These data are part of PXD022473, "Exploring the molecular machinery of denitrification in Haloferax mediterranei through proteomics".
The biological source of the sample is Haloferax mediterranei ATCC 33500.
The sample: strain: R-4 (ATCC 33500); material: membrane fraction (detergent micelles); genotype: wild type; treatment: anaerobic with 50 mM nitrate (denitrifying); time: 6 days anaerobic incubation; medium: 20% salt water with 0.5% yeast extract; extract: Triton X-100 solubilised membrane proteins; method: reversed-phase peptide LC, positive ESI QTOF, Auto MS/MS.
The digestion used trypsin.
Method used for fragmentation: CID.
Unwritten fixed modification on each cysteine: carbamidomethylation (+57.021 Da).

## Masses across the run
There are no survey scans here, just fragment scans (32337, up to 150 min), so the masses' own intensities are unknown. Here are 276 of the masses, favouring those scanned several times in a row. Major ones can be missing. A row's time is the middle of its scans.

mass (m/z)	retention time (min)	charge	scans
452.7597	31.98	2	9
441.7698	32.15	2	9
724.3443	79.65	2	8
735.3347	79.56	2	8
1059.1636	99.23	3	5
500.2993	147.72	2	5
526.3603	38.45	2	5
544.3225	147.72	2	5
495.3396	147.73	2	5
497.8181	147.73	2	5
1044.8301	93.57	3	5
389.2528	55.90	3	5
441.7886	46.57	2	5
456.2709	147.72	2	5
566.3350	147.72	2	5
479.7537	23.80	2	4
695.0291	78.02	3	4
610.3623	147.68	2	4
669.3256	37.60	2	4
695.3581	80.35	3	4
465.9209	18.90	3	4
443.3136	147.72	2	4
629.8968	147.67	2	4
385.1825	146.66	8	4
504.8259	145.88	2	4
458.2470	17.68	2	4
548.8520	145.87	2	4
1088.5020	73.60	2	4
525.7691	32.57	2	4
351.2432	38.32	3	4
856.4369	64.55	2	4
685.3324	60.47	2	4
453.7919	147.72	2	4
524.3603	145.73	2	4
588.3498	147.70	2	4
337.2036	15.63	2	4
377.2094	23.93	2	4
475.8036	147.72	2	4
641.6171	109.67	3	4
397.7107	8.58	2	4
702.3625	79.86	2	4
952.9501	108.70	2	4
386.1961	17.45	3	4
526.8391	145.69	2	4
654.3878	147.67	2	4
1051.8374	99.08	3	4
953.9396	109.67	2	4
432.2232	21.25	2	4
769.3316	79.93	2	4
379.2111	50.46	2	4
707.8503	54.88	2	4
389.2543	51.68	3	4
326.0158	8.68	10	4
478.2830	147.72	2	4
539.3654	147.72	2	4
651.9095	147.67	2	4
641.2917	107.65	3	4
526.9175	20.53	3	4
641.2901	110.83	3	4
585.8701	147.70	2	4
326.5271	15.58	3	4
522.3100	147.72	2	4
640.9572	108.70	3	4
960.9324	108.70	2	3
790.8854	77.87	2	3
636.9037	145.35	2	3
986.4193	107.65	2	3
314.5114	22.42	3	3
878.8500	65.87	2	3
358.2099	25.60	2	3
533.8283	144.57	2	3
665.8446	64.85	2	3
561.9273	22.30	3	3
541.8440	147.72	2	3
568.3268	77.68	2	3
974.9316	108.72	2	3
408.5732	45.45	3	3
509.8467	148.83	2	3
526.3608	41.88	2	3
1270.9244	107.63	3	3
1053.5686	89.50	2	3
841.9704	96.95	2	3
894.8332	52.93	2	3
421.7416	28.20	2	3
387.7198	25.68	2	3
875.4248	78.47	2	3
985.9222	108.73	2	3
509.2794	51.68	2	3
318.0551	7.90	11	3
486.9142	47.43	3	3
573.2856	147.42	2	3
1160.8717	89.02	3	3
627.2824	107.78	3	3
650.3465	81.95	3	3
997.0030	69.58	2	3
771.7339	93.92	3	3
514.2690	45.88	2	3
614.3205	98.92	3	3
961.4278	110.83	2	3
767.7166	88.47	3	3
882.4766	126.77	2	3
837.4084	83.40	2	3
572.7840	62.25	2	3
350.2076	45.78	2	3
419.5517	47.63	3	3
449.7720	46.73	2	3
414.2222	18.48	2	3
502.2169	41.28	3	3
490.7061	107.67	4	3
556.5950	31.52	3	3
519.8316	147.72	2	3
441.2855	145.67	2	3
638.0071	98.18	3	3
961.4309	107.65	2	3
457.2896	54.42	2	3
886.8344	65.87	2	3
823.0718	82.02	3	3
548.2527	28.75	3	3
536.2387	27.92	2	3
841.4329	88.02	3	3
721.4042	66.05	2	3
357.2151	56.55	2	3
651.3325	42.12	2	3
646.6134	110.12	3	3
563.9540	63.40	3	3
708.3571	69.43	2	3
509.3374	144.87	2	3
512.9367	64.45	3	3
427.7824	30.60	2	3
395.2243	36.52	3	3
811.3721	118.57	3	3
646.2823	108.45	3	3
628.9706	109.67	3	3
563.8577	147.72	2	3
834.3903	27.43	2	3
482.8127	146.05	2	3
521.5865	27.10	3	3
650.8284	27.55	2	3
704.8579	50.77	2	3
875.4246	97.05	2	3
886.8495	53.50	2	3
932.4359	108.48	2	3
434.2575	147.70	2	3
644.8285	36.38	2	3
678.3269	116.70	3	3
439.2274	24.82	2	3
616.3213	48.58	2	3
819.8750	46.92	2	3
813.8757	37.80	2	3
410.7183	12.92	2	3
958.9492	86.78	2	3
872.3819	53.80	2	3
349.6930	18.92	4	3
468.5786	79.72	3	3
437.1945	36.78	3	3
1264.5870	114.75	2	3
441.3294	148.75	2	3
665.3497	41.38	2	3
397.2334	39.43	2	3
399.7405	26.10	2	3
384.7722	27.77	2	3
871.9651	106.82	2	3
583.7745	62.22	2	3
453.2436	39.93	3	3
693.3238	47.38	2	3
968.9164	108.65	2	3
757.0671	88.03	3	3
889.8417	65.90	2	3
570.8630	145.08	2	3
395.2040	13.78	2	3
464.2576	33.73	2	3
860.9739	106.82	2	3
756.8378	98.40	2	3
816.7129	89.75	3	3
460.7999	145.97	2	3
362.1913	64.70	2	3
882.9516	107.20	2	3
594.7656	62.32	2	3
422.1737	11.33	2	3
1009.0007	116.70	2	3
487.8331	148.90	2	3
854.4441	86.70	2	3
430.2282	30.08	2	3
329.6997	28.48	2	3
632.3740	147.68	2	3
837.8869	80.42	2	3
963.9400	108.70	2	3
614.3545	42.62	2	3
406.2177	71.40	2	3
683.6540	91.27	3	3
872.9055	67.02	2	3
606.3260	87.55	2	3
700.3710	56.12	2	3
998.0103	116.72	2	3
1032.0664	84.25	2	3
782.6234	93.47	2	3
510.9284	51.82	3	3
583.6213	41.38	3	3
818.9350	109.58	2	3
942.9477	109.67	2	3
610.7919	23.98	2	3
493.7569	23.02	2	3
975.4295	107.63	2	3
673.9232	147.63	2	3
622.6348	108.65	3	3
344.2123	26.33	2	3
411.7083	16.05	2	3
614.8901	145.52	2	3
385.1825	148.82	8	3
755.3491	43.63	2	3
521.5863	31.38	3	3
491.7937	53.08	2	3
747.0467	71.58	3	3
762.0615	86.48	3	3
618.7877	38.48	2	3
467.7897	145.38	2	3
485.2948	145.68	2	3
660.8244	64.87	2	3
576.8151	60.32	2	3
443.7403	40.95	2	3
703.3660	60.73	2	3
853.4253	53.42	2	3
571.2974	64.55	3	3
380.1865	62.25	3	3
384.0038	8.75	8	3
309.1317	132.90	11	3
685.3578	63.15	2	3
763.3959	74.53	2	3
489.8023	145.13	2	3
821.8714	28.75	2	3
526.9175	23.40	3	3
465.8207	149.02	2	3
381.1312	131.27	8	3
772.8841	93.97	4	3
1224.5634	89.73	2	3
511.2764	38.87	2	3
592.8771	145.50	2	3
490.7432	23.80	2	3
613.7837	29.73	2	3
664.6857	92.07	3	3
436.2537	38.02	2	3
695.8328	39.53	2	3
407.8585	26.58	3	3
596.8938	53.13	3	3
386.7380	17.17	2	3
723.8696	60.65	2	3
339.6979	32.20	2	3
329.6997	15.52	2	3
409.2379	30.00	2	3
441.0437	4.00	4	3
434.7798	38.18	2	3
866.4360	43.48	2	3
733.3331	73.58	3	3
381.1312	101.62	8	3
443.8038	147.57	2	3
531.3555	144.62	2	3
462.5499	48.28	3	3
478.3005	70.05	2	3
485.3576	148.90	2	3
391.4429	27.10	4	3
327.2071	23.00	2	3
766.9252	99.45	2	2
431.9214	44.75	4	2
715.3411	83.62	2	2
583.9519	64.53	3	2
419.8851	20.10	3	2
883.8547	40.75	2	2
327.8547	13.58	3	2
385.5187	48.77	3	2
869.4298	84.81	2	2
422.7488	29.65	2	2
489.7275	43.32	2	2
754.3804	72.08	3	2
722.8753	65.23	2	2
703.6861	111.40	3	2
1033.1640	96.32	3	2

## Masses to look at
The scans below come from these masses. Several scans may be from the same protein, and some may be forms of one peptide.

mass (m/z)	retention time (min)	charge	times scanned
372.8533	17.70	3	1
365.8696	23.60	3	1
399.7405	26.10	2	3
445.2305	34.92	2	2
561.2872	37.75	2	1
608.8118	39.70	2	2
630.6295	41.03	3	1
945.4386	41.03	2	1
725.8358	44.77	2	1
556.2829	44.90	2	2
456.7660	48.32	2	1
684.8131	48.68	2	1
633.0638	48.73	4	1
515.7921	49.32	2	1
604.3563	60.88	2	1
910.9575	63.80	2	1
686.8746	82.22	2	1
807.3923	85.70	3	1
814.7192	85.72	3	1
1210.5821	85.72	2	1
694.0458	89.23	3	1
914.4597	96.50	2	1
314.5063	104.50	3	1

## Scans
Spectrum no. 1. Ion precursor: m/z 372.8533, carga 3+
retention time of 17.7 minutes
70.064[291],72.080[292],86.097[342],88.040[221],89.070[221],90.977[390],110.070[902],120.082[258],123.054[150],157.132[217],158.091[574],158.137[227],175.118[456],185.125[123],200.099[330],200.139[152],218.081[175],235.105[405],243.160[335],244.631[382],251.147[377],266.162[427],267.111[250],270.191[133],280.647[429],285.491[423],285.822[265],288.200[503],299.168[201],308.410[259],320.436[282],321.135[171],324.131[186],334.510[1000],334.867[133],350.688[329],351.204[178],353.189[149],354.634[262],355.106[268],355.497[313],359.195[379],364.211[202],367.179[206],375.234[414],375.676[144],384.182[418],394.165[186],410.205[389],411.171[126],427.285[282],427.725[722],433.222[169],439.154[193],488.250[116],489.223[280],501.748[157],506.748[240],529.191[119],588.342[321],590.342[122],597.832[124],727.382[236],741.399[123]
Best match: DFHEGDKIR 0.99
Peaks accounted for:
mz,ion
86.097,immonium L/I
88.040,a1
110.070,immonium H
120.082,immonium F
158.091,y1-17
175.118,y1
200.139,y3-17^2+
235.105,a2
266.162,y4^2+
270.191,y2-18
288.200,y2
324.131,int(HEG)
334.510,y8^3+
359.195,y6^2+
367.179,parent-17^3+
427.725,y7^2+
439.154,int(HEGD)
588.342,y5

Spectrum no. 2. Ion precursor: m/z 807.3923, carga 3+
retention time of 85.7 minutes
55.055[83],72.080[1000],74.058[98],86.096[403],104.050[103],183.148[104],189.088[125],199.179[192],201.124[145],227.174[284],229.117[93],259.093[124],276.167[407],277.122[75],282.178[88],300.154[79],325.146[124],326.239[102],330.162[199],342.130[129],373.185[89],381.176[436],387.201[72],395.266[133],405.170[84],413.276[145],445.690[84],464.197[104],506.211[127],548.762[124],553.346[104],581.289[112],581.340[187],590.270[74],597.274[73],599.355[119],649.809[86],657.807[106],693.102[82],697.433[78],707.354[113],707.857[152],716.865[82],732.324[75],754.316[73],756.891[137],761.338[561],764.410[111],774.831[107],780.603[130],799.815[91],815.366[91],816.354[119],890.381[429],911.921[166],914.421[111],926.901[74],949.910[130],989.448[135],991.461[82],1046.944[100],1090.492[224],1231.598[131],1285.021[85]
Best match: LIVSWPDEYGAVTVEPSADDTR 0.99
Peaks accounted for:
mz,ion
72.080,immonium V
86.096,immonium L/I
199.179,a2
201.124,int(VT)
227.174,b2
229.117,int(VE)
276.167,y2
326.239,b3
330.162,int(TVE)
342.130,int(PDE)
373.185,y3-18
381.176,y7^2+
395.266,b4-18
413.276,b4
445.690,y8^2+
506.211,y4
581.340,b5-18
599.355,b5
732.324,y14-17^2+
761.338,y7
890.381,y8
989.448,y9
1090.492,y10
1231.598,b11

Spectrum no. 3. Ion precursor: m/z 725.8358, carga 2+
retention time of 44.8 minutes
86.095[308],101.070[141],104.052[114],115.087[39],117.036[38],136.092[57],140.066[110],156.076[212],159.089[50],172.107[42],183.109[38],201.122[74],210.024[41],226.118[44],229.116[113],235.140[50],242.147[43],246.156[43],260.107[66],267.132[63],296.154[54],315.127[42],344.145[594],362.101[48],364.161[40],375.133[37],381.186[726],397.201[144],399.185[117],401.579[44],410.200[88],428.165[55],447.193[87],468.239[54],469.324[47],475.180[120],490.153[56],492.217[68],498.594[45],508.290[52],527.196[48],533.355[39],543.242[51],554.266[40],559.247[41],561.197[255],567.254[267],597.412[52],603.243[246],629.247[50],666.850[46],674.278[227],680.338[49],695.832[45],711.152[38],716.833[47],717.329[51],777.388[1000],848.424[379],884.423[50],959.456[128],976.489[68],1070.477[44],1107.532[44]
Best match: IDDMQAPIGEPQH 0.99
Peaks accounted for:
mz,ion
86.095,immonium L/I
101.070,immonium Q
104.052,immonium M
156.076,y1
201.122,a2
226.118,int(PQ)
229.116,b2
260.107,int(MQ)
344.145,b3
362.101,int(DDM)
364.161,y3-17
375.133,int(DMQ)
381.186,y3
447.193,a4
475.180,b4
492.217,y4-18
554.266,y10^2+
567.254,y5
603.243,b5
674.278,b6
680.338,y6
716.833,parent-18^2+
717.329,parent-17^2+
777.388,y7
848.424,y8
884.423,b8
959.456,y9-17
976.489,y9
1070.477,b10
1107.532,y10

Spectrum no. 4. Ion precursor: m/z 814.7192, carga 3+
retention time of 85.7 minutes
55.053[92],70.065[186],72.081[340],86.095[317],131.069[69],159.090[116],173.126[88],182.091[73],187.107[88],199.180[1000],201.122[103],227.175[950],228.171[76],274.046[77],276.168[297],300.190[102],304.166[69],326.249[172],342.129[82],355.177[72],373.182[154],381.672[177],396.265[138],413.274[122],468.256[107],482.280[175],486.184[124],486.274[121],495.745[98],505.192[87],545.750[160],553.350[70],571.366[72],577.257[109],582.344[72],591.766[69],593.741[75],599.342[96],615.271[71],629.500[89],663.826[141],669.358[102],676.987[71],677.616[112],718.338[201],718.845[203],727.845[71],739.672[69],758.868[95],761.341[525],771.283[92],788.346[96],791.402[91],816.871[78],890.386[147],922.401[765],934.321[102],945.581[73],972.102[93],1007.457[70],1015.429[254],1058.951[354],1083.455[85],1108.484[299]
Best match: LIVSWPDEYGAVTVEPSADDTR and a sodium ion in place of a proton (+21.982 Da), position not fixed by the fragments 0.40 / something else 0.60
Peaks accounted for:
mz,ion
70.065,immonium P
72.081,immonium V
86.095,immonium L/I
159.090,immonium W
173.126,int(VT-28)
187.107,int(VS)
199.180,a2
201.122,int(VT)
227.175,b2
276.168,y2
300.190,int(IVS)
326.249,b3
373.182,y3-18
413.274,b4
486.184,int(PSADD)
545.750,y10^2+
577.257,y5
761.341,y7
890.386,y8
922.401,y17^2+
1015.429,y18^2+
1058.951,y19^2+
1108.484,y20^2+

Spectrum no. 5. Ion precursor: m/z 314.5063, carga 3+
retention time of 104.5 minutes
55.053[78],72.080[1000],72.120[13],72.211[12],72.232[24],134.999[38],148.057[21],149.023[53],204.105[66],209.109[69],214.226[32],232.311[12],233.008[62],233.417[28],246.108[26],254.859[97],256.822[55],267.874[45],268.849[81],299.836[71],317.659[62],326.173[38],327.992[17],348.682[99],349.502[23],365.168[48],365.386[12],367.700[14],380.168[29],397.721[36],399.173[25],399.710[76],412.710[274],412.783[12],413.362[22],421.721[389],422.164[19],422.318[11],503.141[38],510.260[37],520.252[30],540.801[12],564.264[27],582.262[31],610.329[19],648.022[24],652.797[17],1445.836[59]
Best match: no peptide assigned

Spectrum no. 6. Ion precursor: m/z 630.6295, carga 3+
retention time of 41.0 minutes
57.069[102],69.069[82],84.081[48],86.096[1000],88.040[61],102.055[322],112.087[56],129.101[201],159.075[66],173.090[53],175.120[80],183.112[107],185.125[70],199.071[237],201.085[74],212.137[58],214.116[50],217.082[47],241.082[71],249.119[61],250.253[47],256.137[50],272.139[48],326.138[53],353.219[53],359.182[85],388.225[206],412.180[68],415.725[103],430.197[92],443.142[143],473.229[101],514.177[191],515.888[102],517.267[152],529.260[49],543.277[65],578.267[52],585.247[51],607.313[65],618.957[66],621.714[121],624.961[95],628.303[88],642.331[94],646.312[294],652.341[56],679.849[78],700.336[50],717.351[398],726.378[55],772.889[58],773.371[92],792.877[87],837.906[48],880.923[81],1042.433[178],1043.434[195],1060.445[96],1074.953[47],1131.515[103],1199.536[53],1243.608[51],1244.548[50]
Best match: ESEDAVKGEDIAEEVNR 0.99
Peaks accounted for:
mz,ion
84.081,immonium K-17
86.096,immonium L/I
88.040,immonium D
102.055,a1
112.087,immonium R-17
175.120,y1
199.071,b2-18
201.085,int(AE)
214.116,int(VN)
217.082,b2
272.139,y2-17
359.182,y6^2+
388.225,y3
415.725,y7^2+
443.142,b4-18
473.229,y8^2+
514.177,b5-18
517.267,y4
578.267,b11-18^2+
624.961,parent-17^3+
628.303,y5-18
646.312,y5
679.849,y12^2+
700.336,y6-17
717.351,y6
772.889,y14^2+
880.923,y16^2+
1042.433,b10-18
1043.434,b10-17
1060.445,b10
1131.515,y10
1244.548,b12

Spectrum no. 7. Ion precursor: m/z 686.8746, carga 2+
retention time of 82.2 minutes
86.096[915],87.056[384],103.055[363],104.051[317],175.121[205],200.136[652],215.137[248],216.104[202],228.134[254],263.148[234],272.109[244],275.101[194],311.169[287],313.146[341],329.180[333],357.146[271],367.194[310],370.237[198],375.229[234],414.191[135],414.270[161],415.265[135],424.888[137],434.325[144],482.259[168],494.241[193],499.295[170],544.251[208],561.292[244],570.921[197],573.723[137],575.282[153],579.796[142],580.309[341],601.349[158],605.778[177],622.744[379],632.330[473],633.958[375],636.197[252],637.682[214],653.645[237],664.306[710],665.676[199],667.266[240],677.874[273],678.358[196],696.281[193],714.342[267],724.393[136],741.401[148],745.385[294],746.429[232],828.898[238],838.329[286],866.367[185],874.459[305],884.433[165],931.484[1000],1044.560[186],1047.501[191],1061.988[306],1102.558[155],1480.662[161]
Best match: LTNLGEIADALSR 0.99
Peaks accounted for:
mz,ion
86.096,immonium L/I
87.056,immonium N
175.121,y1
215.137,b2
311.169,b3-18
329.180,b3
375.229,y3
482.259,b5-17
499.295,b5
561.292,y5
579.796,y11^2+
632.330,y6
677.874,parent-18^2+
678.358,parent-17^2+
724.393,b7-17
741.401,b7
874.459,y8
931.484,y9
1044.560,y10

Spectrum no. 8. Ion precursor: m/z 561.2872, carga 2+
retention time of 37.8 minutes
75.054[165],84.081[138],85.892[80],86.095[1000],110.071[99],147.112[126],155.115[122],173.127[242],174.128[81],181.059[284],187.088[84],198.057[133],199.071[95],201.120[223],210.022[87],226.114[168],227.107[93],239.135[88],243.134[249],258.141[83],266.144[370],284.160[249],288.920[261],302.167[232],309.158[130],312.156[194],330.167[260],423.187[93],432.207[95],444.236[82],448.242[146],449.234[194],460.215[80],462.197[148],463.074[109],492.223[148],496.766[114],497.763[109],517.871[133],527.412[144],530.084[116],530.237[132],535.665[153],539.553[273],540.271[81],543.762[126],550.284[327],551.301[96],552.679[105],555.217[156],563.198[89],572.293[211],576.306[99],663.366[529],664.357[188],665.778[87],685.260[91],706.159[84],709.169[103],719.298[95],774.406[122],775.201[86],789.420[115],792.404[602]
Best match: [Acetyl]-SSIELTSSQK 0.99
Peaks accounted for:
mz,ion
84.081,immonium K-17
86.095,immonium L/I
147.112,y1
199.071,b2-18
258.141,y2-17
302.167,a3
312.156,b3-18
330.167,b3
432.207,y4-17
449.234,y4
496.766,y9^2+
550.284,y5
572.293,b5
663.366,y6
774.406,y7-18
792.404,y7

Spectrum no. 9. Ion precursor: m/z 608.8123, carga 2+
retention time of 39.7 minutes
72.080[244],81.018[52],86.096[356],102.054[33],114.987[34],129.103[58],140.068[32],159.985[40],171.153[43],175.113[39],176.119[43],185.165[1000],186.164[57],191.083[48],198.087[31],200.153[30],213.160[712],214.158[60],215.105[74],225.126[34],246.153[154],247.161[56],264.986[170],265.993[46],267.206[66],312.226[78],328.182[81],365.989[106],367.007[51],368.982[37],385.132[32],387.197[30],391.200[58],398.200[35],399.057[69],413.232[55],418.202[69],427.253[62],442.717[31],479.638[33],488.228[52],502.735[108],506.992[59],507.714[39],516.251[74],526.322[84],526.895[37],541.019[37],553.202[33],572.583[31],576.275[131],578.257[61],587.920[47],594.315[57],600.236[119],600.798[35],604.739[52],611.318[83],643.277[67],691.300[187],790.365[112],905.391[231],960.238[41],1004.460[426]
Best match: IVVDVDASGDAR 0.99
Peaks accounted for:
mz,ion
72.080,immonium V
86.096,immonium L/I
185.165,a2
213.160,b2
246.153,y2
312.226,b3
418.202,y4
427.253,b4
502.735,y10^2+
526.322,b5
576.275,y6
691.300,y7
790.365,y8
905.391,y9
1004.460,y10

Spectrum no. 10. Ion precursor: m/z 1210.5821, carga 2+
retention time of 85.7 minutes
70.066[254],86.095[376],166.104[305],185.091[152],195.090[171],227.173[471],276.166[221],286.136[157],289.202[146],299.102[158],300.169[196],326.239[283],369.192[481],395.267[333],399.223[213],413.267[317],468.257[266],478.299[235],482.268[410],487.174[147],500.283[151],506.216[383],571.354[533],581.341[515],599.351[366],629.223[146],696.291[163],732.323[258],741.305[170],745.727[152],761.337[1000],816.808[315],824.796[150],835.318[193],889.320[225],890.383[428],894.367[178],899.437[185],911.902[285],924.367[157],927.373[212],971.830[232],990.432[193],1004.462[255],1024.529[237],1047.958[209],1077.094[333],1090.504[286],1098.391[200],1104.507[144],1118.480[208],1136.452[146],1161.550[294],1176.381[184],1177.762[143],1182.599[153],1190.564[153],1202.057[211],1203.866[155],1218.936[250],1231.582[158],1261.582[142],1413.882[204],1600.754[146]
Same neutral mass as scan 2, at another charge and at about the same time. Shared peaks include scan 2's b4, b5, b11, y2, y4, y7, y8 and y10.
Best match: LIVSWPDEYGAVTVEPSADDTR 0.90
Peaks accounted for:
mz,ion
70.066,immonium P
86.095,immonium L/I
227.173,b2
276.166,y2
326.239,b3
395.267,b4-18
413.267,b4
506.216,y4
571.354,a5
581.341,b5-18
599.351,b5
732.323,y14-17^2+
761.337,y7
890.383,y8
1004.462,y18^2+
1047.958,y19^2+
1090.504,y10
1202.057,parent-17^2+
1231.582,b11

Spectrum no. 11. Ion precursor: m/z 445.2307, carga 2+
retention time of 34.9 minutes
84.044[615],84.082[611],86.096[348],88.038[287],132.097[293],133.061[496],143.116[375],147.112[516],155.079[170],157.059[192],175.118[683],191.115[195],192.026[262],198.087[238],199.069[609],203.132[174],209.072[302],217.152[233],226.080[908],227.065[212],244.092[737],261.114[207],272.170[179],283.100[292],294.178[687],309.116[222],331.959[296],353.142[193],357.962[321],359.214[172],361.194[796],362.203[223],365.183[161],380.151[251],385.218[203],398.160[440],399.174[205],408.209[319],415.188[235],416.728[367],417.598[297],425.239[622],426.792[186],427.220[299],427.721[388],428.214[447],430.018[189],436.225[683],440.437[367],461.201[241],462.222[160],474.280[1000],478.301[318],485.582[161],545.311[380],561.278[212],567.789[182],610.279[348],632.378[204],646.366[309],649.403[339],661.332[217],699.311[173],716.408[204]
Best match: ENTAIWR 0.99
Peaks accounted for:
mz,ion
84.044,immonium E-18
86.096,immonium L/I
175.118,y1
226.080,b2-18
227.065,b2-17
244.092,b2
361.194,y2
398.160,b4-18
436.225,parent-18^2+
474.280,y3
545.311,y4
646.366,y5

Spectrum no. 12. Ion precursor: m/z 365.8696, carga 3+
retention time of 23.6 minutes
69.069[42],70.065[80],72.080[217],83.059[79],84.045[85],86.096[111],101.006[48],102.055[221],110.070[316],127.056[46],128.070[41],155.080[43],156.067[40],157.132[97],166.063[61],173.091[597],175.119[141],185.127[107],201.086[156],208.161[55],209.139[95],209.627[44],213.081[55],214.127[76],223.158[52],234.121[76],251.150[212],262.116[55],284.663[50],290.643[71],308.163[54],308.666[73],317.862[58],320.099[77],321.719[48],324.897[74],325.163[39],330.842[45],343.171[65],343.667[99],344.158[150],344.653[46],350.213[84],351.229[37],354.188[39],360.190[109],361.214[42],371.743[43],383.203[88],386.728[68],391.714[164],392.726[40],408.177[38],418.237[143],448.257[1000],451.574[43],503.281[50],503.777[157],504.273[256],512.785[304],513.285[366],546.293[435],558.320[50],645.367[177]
Best match: AEIHVQGSVR 0.99
Peaks accounted for:
mz,ion
72.080,immonium V
84.045,immonium E-18
86.096,immonium L/I
102.055,immonium E
110.070,immonium H
173.091,a2
175.119,y1
201.086,b2
209.627,y4^2+
251.150,int(IH)
360.190,parent-17^3+
361.214,y3
383.203,y7-17^2+
391.714,y7^2+
418.237,y4
448.257,y8^2+
503.777,y9-18^2+
504.273,y9-17^2+
512.785,y9^2+
513.285,y9^2+ isotope
546.293,y5
645.367,y6

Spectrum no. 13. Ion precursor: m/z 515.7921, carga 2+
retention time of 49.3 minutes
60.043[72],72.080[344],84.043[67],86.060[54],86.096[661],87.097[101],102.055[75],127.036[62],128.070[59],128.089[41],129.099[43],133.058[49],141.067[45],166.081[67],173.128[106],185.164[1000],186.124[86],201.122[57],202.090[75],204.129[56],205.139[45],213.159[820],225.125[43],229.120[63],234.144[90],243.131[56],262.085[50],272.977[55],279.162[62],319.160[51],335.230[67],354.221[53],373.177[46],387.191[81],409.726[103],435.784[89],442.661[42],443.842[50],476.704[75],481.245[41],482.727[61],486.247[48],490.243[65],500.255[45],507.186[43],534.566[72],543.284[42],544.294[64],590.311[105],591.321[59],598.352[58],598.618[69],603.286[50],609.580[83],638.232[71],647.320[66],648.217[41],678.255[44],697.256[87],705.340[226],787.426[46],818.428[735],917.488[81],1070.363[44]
Best match: LVIDGTLDGK 0.99
Peaks accounted for:
mz,ion
72.080,immonium V
86.096,immonium L/I
185.164,a2
186.124,y2-18
201.122,int(ID-28)
213.159,b2
229.120,int(ID)
319.160,y3
590.311,y6
705.340,y7
818.428,y8
917.488,y9

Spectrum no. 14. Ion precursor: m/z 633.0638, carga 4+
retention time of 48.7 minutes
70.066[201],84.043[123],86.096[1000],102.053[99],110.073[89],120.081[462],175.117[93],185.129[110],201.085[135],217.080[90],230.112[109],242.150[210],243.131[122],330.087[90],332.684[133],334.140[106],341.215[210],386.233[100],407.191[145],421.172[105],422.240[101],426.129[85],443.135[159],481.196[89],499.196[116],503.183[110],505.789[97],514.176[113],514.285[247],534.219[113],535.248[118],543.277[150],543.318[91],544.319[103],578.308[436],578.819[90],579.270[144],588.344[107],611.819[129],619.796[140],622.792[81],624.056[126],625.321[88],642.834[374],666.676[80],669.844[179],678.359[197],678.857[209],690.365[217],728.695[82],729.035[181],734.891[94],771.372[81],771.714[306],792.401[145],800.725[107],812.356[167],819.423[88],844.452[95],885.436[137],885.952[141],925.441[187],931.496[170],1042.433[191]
Best match: ESEDAVKGEDIAEEVNRNPGTIR selected as M+1 0.90
Peaks accounted for:
mz,ion
70.066,immonium P
84.043,immonium E-18
86.096,immonium L/I
102.053,a1
175.117,y1
217.080,b2
443.135,b4-18
514.176,b5-18
543.318,y5
544.319,y5 isotope
578.308,y10^2+
622.792,b12^2+
642.834,y11^2+
669.844,y12-17^2+
678.359,y12^2+
678.857,y12^2+ isotope
734.891,y13^2+
771.372,y21^3+
792.401,y14^2+
885.436,y16^2+
1042.433,b10-18

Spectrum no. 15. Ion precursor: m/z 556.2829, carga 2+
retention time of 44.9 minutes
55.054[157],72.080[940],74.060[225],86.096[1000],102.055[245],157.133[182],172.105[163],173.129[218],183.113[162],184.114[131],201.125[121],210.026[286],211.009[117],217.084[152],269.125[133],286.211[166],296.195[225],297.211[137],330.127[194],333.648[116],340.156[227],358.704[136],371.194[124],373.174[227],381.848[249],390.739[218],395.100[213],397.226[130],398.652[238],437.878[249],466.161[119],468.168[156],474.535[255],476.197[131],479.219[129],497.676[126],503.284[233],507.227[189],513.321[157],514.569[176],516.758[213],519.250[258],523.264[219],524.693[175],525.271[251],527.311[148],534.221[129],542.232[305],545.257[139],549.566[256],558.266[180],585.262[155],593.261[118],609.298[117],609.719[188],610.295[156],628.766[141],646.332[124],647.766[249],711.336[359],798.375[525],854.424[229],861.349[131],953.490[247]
Best match: TGVDTISGFSK 0.90
Peaks accounted for:
mz,ion
72.080,immonium V
74.060,a1
86.096,immonium L/I
373.174,b4
525.271,y5
854.424,y8
953.490,y9

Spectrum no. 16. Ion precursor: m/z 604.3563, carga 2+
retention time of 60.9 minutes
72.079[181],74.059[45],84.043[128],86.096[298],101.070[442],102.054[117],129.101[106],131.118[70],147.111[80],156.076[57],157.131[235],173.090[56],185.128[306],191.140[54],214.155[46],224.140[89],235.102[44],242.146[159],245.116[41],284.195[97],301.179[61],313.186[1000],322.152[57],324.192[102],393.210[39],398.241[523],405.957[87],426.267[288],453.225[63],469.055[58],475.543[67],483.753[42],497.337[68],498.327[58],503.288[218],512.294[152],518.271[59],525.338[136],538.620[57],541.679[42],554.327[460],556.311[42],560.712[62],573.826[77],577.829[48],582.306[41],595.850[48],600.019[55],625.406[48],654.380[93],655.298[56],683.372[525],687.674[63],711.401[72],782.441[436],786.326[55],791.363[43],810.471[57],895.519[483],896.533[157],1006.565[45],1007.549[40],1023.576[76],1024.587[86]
Best match: ALQLVEGVPGPK 0.99
Peaks accounted for:
mz,ion
72.079,immonium V
84.043,immonium E-18
86.096,immonium L/I
101.070,immonium Q
102.054,immonium E
129.101,y1-18
147.111,y1
157.131,a2
185.128,b2
313.186,b3
398.241,y4
426.267,b4
503.288,y10-18^2+
512.294,y10^2+
525.338,b5
554.327,y6
595.850,parent-17^2+
654.380,b6
683.372,y7
711.401,b7
782.441,y8
810.471,b8
895.519,y9
1006.565,y10-17
1023.576,y10
1024.587,y10 isotope

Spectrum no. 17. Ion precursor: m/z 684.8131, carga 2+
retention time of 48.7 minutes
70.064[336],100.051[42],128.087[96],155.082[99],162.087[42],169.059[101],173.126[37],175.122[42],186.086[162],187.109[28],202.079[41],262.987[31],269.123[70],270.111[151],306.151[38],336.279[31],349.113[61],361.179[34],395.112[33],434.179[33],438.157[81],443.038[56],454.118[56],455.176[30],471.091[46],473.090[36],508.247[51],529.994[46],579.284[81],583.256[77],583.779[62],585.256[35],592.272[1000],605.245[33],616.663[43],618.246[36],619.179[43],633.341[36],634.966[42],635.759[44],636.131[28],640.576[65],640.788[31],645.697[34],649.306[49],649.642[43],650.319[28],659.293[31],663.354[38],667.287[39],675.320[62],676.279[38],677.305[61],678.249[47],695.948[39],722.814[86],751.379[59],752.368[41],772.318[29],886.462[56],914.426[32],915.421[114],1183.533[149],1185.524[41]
Best match: ANPGDYTAAFADR 0.99
Peaks accounted for:
mz,ion
70.064,immonium P
155.082,int(PG)
169.059,b2-17
175.122,y1
186.086,b2
269.123,int(NPG)
361.179,y3
438.157,b5-17
455.176,b5
508.247,y4
579.284,y5
583.256,y11-18^2+
592.272,y11^2+
618.246,b6
640.788,y12-17^2+
650.319,y6
751.379,y7
772.318,b8-18
914.426,y8
1183.533,y11

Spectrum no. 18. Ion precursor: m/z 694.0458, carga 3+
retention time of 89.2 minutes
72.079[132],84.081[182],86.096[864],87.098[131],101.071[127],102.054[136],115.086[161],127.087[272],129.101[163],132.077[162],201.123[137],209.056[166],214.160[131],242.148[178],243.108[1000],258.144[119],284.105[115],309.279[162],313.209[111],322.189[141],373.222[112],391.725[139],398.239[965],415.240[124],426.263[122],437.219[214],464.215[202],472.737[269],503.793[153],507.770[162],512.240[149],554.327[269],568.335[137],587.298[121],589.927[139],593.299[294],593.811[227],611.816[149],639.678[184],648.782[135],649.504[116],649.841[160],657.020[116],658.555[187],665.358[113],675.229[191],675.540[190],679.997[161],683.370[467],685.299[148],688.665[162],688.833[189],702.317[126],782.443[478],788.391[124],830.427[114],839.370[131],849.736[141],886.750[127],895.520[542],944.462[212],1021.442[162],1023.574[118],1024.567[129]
Compared with scan 16, this peptide measures about 872.42 Da heavier. Recurring here: that scan's y4, y6, y7, y8, y9 and y10.
Best match: NQMQSLK[Carbamyl]ALQLVEGVPGPK 0.90
Peaks accounted for:
mz,ion
72.079,immonium V
84.081,immonium K-17
86.096,immonium L/I
87.098,immonium L/I isotope
101.071,immonium Q
102.054,immonium E
129.101,y1-18
201.123,int(SL)
242.148,int(LQ)
243.108,b2
391.725,y8^2+
398.239,y4
437.219,b7^2+
464.215,b8-17^2+
472.737,b8^2+
554.327,y6
593.299,b10^2+
649.841,b11^2+
665.358,y7-18
683.370,y7
685.299,b6-17
702.317,b6
782.443,y8
895.520,y9
944.462,b8
1023.574,y10

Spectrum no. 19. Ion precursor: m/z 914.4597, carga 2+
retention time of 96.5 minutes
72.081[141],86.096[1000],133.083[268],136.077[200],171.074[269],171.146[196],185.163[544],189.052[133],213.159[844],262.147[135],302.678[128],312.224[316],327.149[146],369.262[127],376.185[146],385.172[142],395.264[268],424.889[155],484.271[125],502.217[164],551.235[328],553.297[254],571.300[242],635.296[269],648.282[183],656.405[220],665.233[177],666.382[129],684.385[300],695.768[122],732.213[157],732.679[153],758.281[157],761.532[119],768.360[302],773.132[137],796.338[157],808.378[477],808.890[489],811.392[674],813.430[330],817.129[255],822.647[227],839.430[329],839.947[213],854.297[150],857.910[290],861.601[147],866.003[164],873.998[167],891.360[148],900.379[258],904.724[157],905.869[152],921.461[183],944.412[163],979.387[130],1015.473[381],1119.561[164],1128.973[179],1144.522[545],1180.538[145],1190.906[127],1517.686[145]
Best match: IVVGDSIEGFFLDSSSR 0.99
Peaks accounted for:
mz,ion
72.081,immonium V
86.096,immonium L/I
185.163,a2
213.159,b2
262.147,y2
312.224,b3
376.185,int(FLD)
484.271,b5
551.235,y5
553.297,b6-18
571.300,b6
666.382,b7-18
684.385,b7
808.378,y15^2+
811.392,y7
813.430,b8
857.910,y16^2+
1015.473,y9
1144.522,y10

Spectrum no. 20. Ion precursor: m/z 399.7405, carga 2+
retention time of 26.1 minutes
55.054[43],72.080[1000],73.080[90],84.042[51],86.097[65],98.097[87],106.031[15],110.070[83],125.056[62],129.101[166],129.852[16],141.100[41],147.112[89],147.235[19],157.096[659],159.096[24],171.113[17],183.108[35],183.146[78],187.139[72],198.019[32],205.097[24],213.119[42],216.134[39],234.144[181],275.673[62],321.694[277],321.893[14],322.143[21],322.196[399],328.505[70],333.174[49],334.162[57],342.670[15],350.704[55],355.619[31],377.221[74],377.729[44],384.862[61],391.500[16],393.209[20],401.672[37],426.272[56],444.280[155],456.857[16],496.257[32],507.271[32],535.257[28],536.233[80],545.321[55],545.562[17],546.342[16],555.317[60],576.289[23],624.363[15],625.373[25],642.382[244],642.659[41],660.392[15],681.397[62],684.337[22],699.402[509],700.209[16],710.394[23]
Best match: VGPTPLSK 0.99
Peaks accounted for:
mz,ion
72.080,immonium V
86.097,immonium L/I
129.101,a2
147.112,y1
157.096,b2
216.134,y2-18
234.144,y2
321.694,y6^2+
426.272,y4-18
444.280,y4
624.363,y6-18
642.382,y6
681.397,y7-18
699.402,y7

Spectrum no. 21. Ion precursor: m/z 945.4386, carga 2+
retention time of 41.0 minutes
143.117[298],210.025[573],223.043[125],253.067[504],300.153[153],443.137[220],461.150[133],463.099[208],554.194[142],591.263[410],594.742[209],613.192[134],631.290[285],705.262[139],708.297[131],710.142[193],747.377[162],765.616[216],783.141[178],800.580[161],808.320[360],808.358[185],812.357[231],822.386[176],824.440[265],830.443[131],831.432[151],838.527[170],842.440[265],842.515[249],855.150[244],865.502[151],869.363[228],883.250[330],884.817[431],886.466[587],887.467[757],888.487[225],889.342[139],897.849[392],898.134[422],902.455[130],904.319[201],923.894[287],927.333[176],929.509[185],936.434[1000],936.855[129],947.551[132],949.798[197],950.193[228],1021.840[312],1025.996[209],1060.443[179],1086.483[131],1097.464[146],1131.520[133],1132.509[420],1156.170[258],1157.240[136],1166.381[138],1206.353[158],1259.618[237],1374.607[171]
Best match: ESEDAVKGEDIAEEVNR 0.90
Peaks accounted for:
mz,ion
443.137,b4-18
461.150,b4
830.443,y7
936.434,parent-18^2+
1060.443,b10
1131.520,y10
1259.618,y11

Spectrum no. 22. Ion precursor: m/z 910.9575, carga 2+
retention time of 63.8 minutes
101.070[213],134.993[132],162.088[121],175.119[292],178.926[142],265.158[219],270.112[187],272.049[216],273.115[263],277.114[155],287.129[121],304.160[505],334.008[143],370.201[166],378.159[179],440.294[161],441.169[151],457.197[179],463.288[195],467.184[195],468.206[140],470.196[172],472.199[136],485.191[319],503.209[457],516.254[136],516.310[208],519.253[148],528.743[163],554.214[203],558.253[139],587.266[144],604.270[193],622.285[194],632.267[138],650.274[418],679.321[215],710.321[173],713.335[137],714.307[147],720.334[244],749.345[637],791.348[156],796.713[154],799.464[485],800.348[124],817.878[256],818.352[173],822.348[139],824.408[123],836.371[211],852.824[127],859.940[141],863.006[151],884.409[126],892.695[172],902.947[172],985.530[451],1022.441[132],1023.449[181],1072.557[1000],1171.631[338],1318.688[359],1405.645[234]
Best match: GSQTEFVSGEPSVVLER 0.99
Peaks accounted for:
mz,ion
101.070,immonium Q
175.119,y1
273.115,b3
304.160,y2
485.191,b5-18
503.209,b5
516.310,y4
632.267,b6-18
650.274,b6
749.345,b7
799.464,y7
818.352,b8-18
836.371,b8
985.530,y9
1022.441,b10
1072.557,y10
1171.631,y11
1318.688,y12

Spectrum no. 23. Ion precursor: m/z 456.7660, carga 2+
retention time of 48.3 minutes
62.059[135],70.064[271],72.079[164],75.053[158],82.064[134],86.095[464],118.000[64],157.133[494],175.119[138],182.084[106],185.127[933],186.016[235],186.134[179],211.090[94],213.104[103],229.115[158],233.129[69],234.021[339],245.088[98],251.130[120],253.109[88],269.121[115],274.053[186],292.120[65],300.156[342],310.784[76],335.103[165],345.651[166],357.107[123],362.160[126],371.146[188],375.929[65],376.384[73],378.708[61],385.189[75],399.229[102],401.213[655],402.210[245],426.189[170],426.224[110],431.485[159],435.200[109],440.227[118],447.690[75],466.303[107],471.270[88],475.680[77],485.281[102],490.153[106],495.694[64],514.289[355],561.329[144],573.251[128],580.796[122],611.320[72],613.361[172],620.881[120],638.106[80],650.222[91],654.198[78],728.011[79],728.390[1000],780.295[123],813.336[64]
Best match: ALDVLPER 0.90
Peaks accounted for:
mz,ion
70.064,immonium P
72.079,immonium V
86.095,immonium L/I
157.133,a2
175.119,y1
185.127,b2
229.115,int(LD)
300.156,b3
399.229,b4
401.213,y3
514.289,y4
613.361,y5
728.390,y6

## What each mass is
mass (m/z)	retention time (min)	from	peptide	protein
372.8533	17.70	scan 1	DFHEGDKIR	HTH domain-containing protein (I3R532)
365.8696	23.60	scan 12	AEIHVQGSVR	HTH domain-containing protein (I3R532)
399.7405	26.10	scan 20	VGPTPLSK	HTH domain-containing protein (I3R532)
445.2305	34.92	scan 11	ENTAIWR	Transmembrane glycoprotein / HTH domain protein (I3R671)
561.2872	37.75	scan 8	[Acetyl]-SSIELTSSQK	HTH domain-containing protein (I3R532)
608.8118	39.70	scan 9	IVVDVDASGDAR	Transmembrane glycoprotein / HTH domain protein (I3R671)
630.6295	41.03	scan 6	ESEDAVKGEDIAEEVNR	HTH domain-containing protein (I3R532)
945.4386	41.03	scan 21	ESEDAVKGEDIAEEVNR	HTH domain-containing protein (I3R532)
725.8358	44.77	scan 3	IDDMQAPIGEPQH	HTH domain-containing protein (I3R532)
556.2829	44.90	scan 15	TGVDTISGFSK	thyA
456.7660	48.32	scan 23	ALDVLPER	eif2B2
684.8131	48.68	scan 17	ANPGDYTAAFADR	Transmembrane glycoprotein / HTH domain protein (I3R671)
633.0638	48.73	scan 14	ESEDAVKGEDIAEEVNRNPGTIR selected as M+1	HTH domain-containing protein (I3R532)
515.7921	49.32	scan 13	LVIDGTLDGK	HTH domain-containing protein (I3R532)
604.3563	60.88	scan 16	ALQLVEGVPGPK	HTH domain-containing protein (I3R532)
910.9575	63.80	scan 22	GSQTEFVSGEPSVVLER	Transmembrane glycoprotein / HTH domain protein (I3R671)
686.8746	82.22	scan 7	LTNLGEIADALSR	eif2B2
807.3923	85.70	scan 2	LIVSWPDEYGAVTVEPSADDTR	Transmembrane glycoprotein / HTH domain protein (I3R671)
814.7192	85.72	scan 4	LIVSWPDEYGAVTVEPSADDTR + a sodium ion in place of a proton (+21.982 Da) (site open) (only a guess)	Transmembrane glycoprotein / HTH domain protein (I3R671), if the peptide is right
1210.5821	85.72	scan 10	LIVSWPDEYGAVTVEPSADDTR	Transmembrane glycoprotein / HTH domain protein (I3R671)
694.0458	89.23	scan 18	NQMQSLK[Carbamyl]ALQLVEGVPGPK	HTH domain-containing protein (I3R532)
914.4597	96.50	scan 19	IVVGDSIEGFFLDSSSR	Transmembrane glycoprotein / HTH domain protein (I3R671)
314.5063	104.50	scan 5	unknown	-

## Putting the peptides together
- Scans 1, 3, 6, 8, 12, 13, 14, 16, 18, 20 and 21: 10 peptides of HTH domain-containing protein (HFX_1636, I3R532). These scans cover residues 2-11, 23-64, 118-154 and 165-177 of its 177 residues.
- Scans 2, 9, 10, 11, 17, 19 and 22: 6 peptides of Transmembrane glycoprotein / HTH domain protein (HFX_2039, I3R671). These scans cover residues 50-61, 88-100 and 154-216 of its 393 residues. Scan 4 may belong here too.
- Scans 7 and 23: 2 peptides of Translation initiation factor IF-2 subunit beta (eif2B2, I3R6W7). These scans cover residues 34-41 and 64-76 of its 226 residues.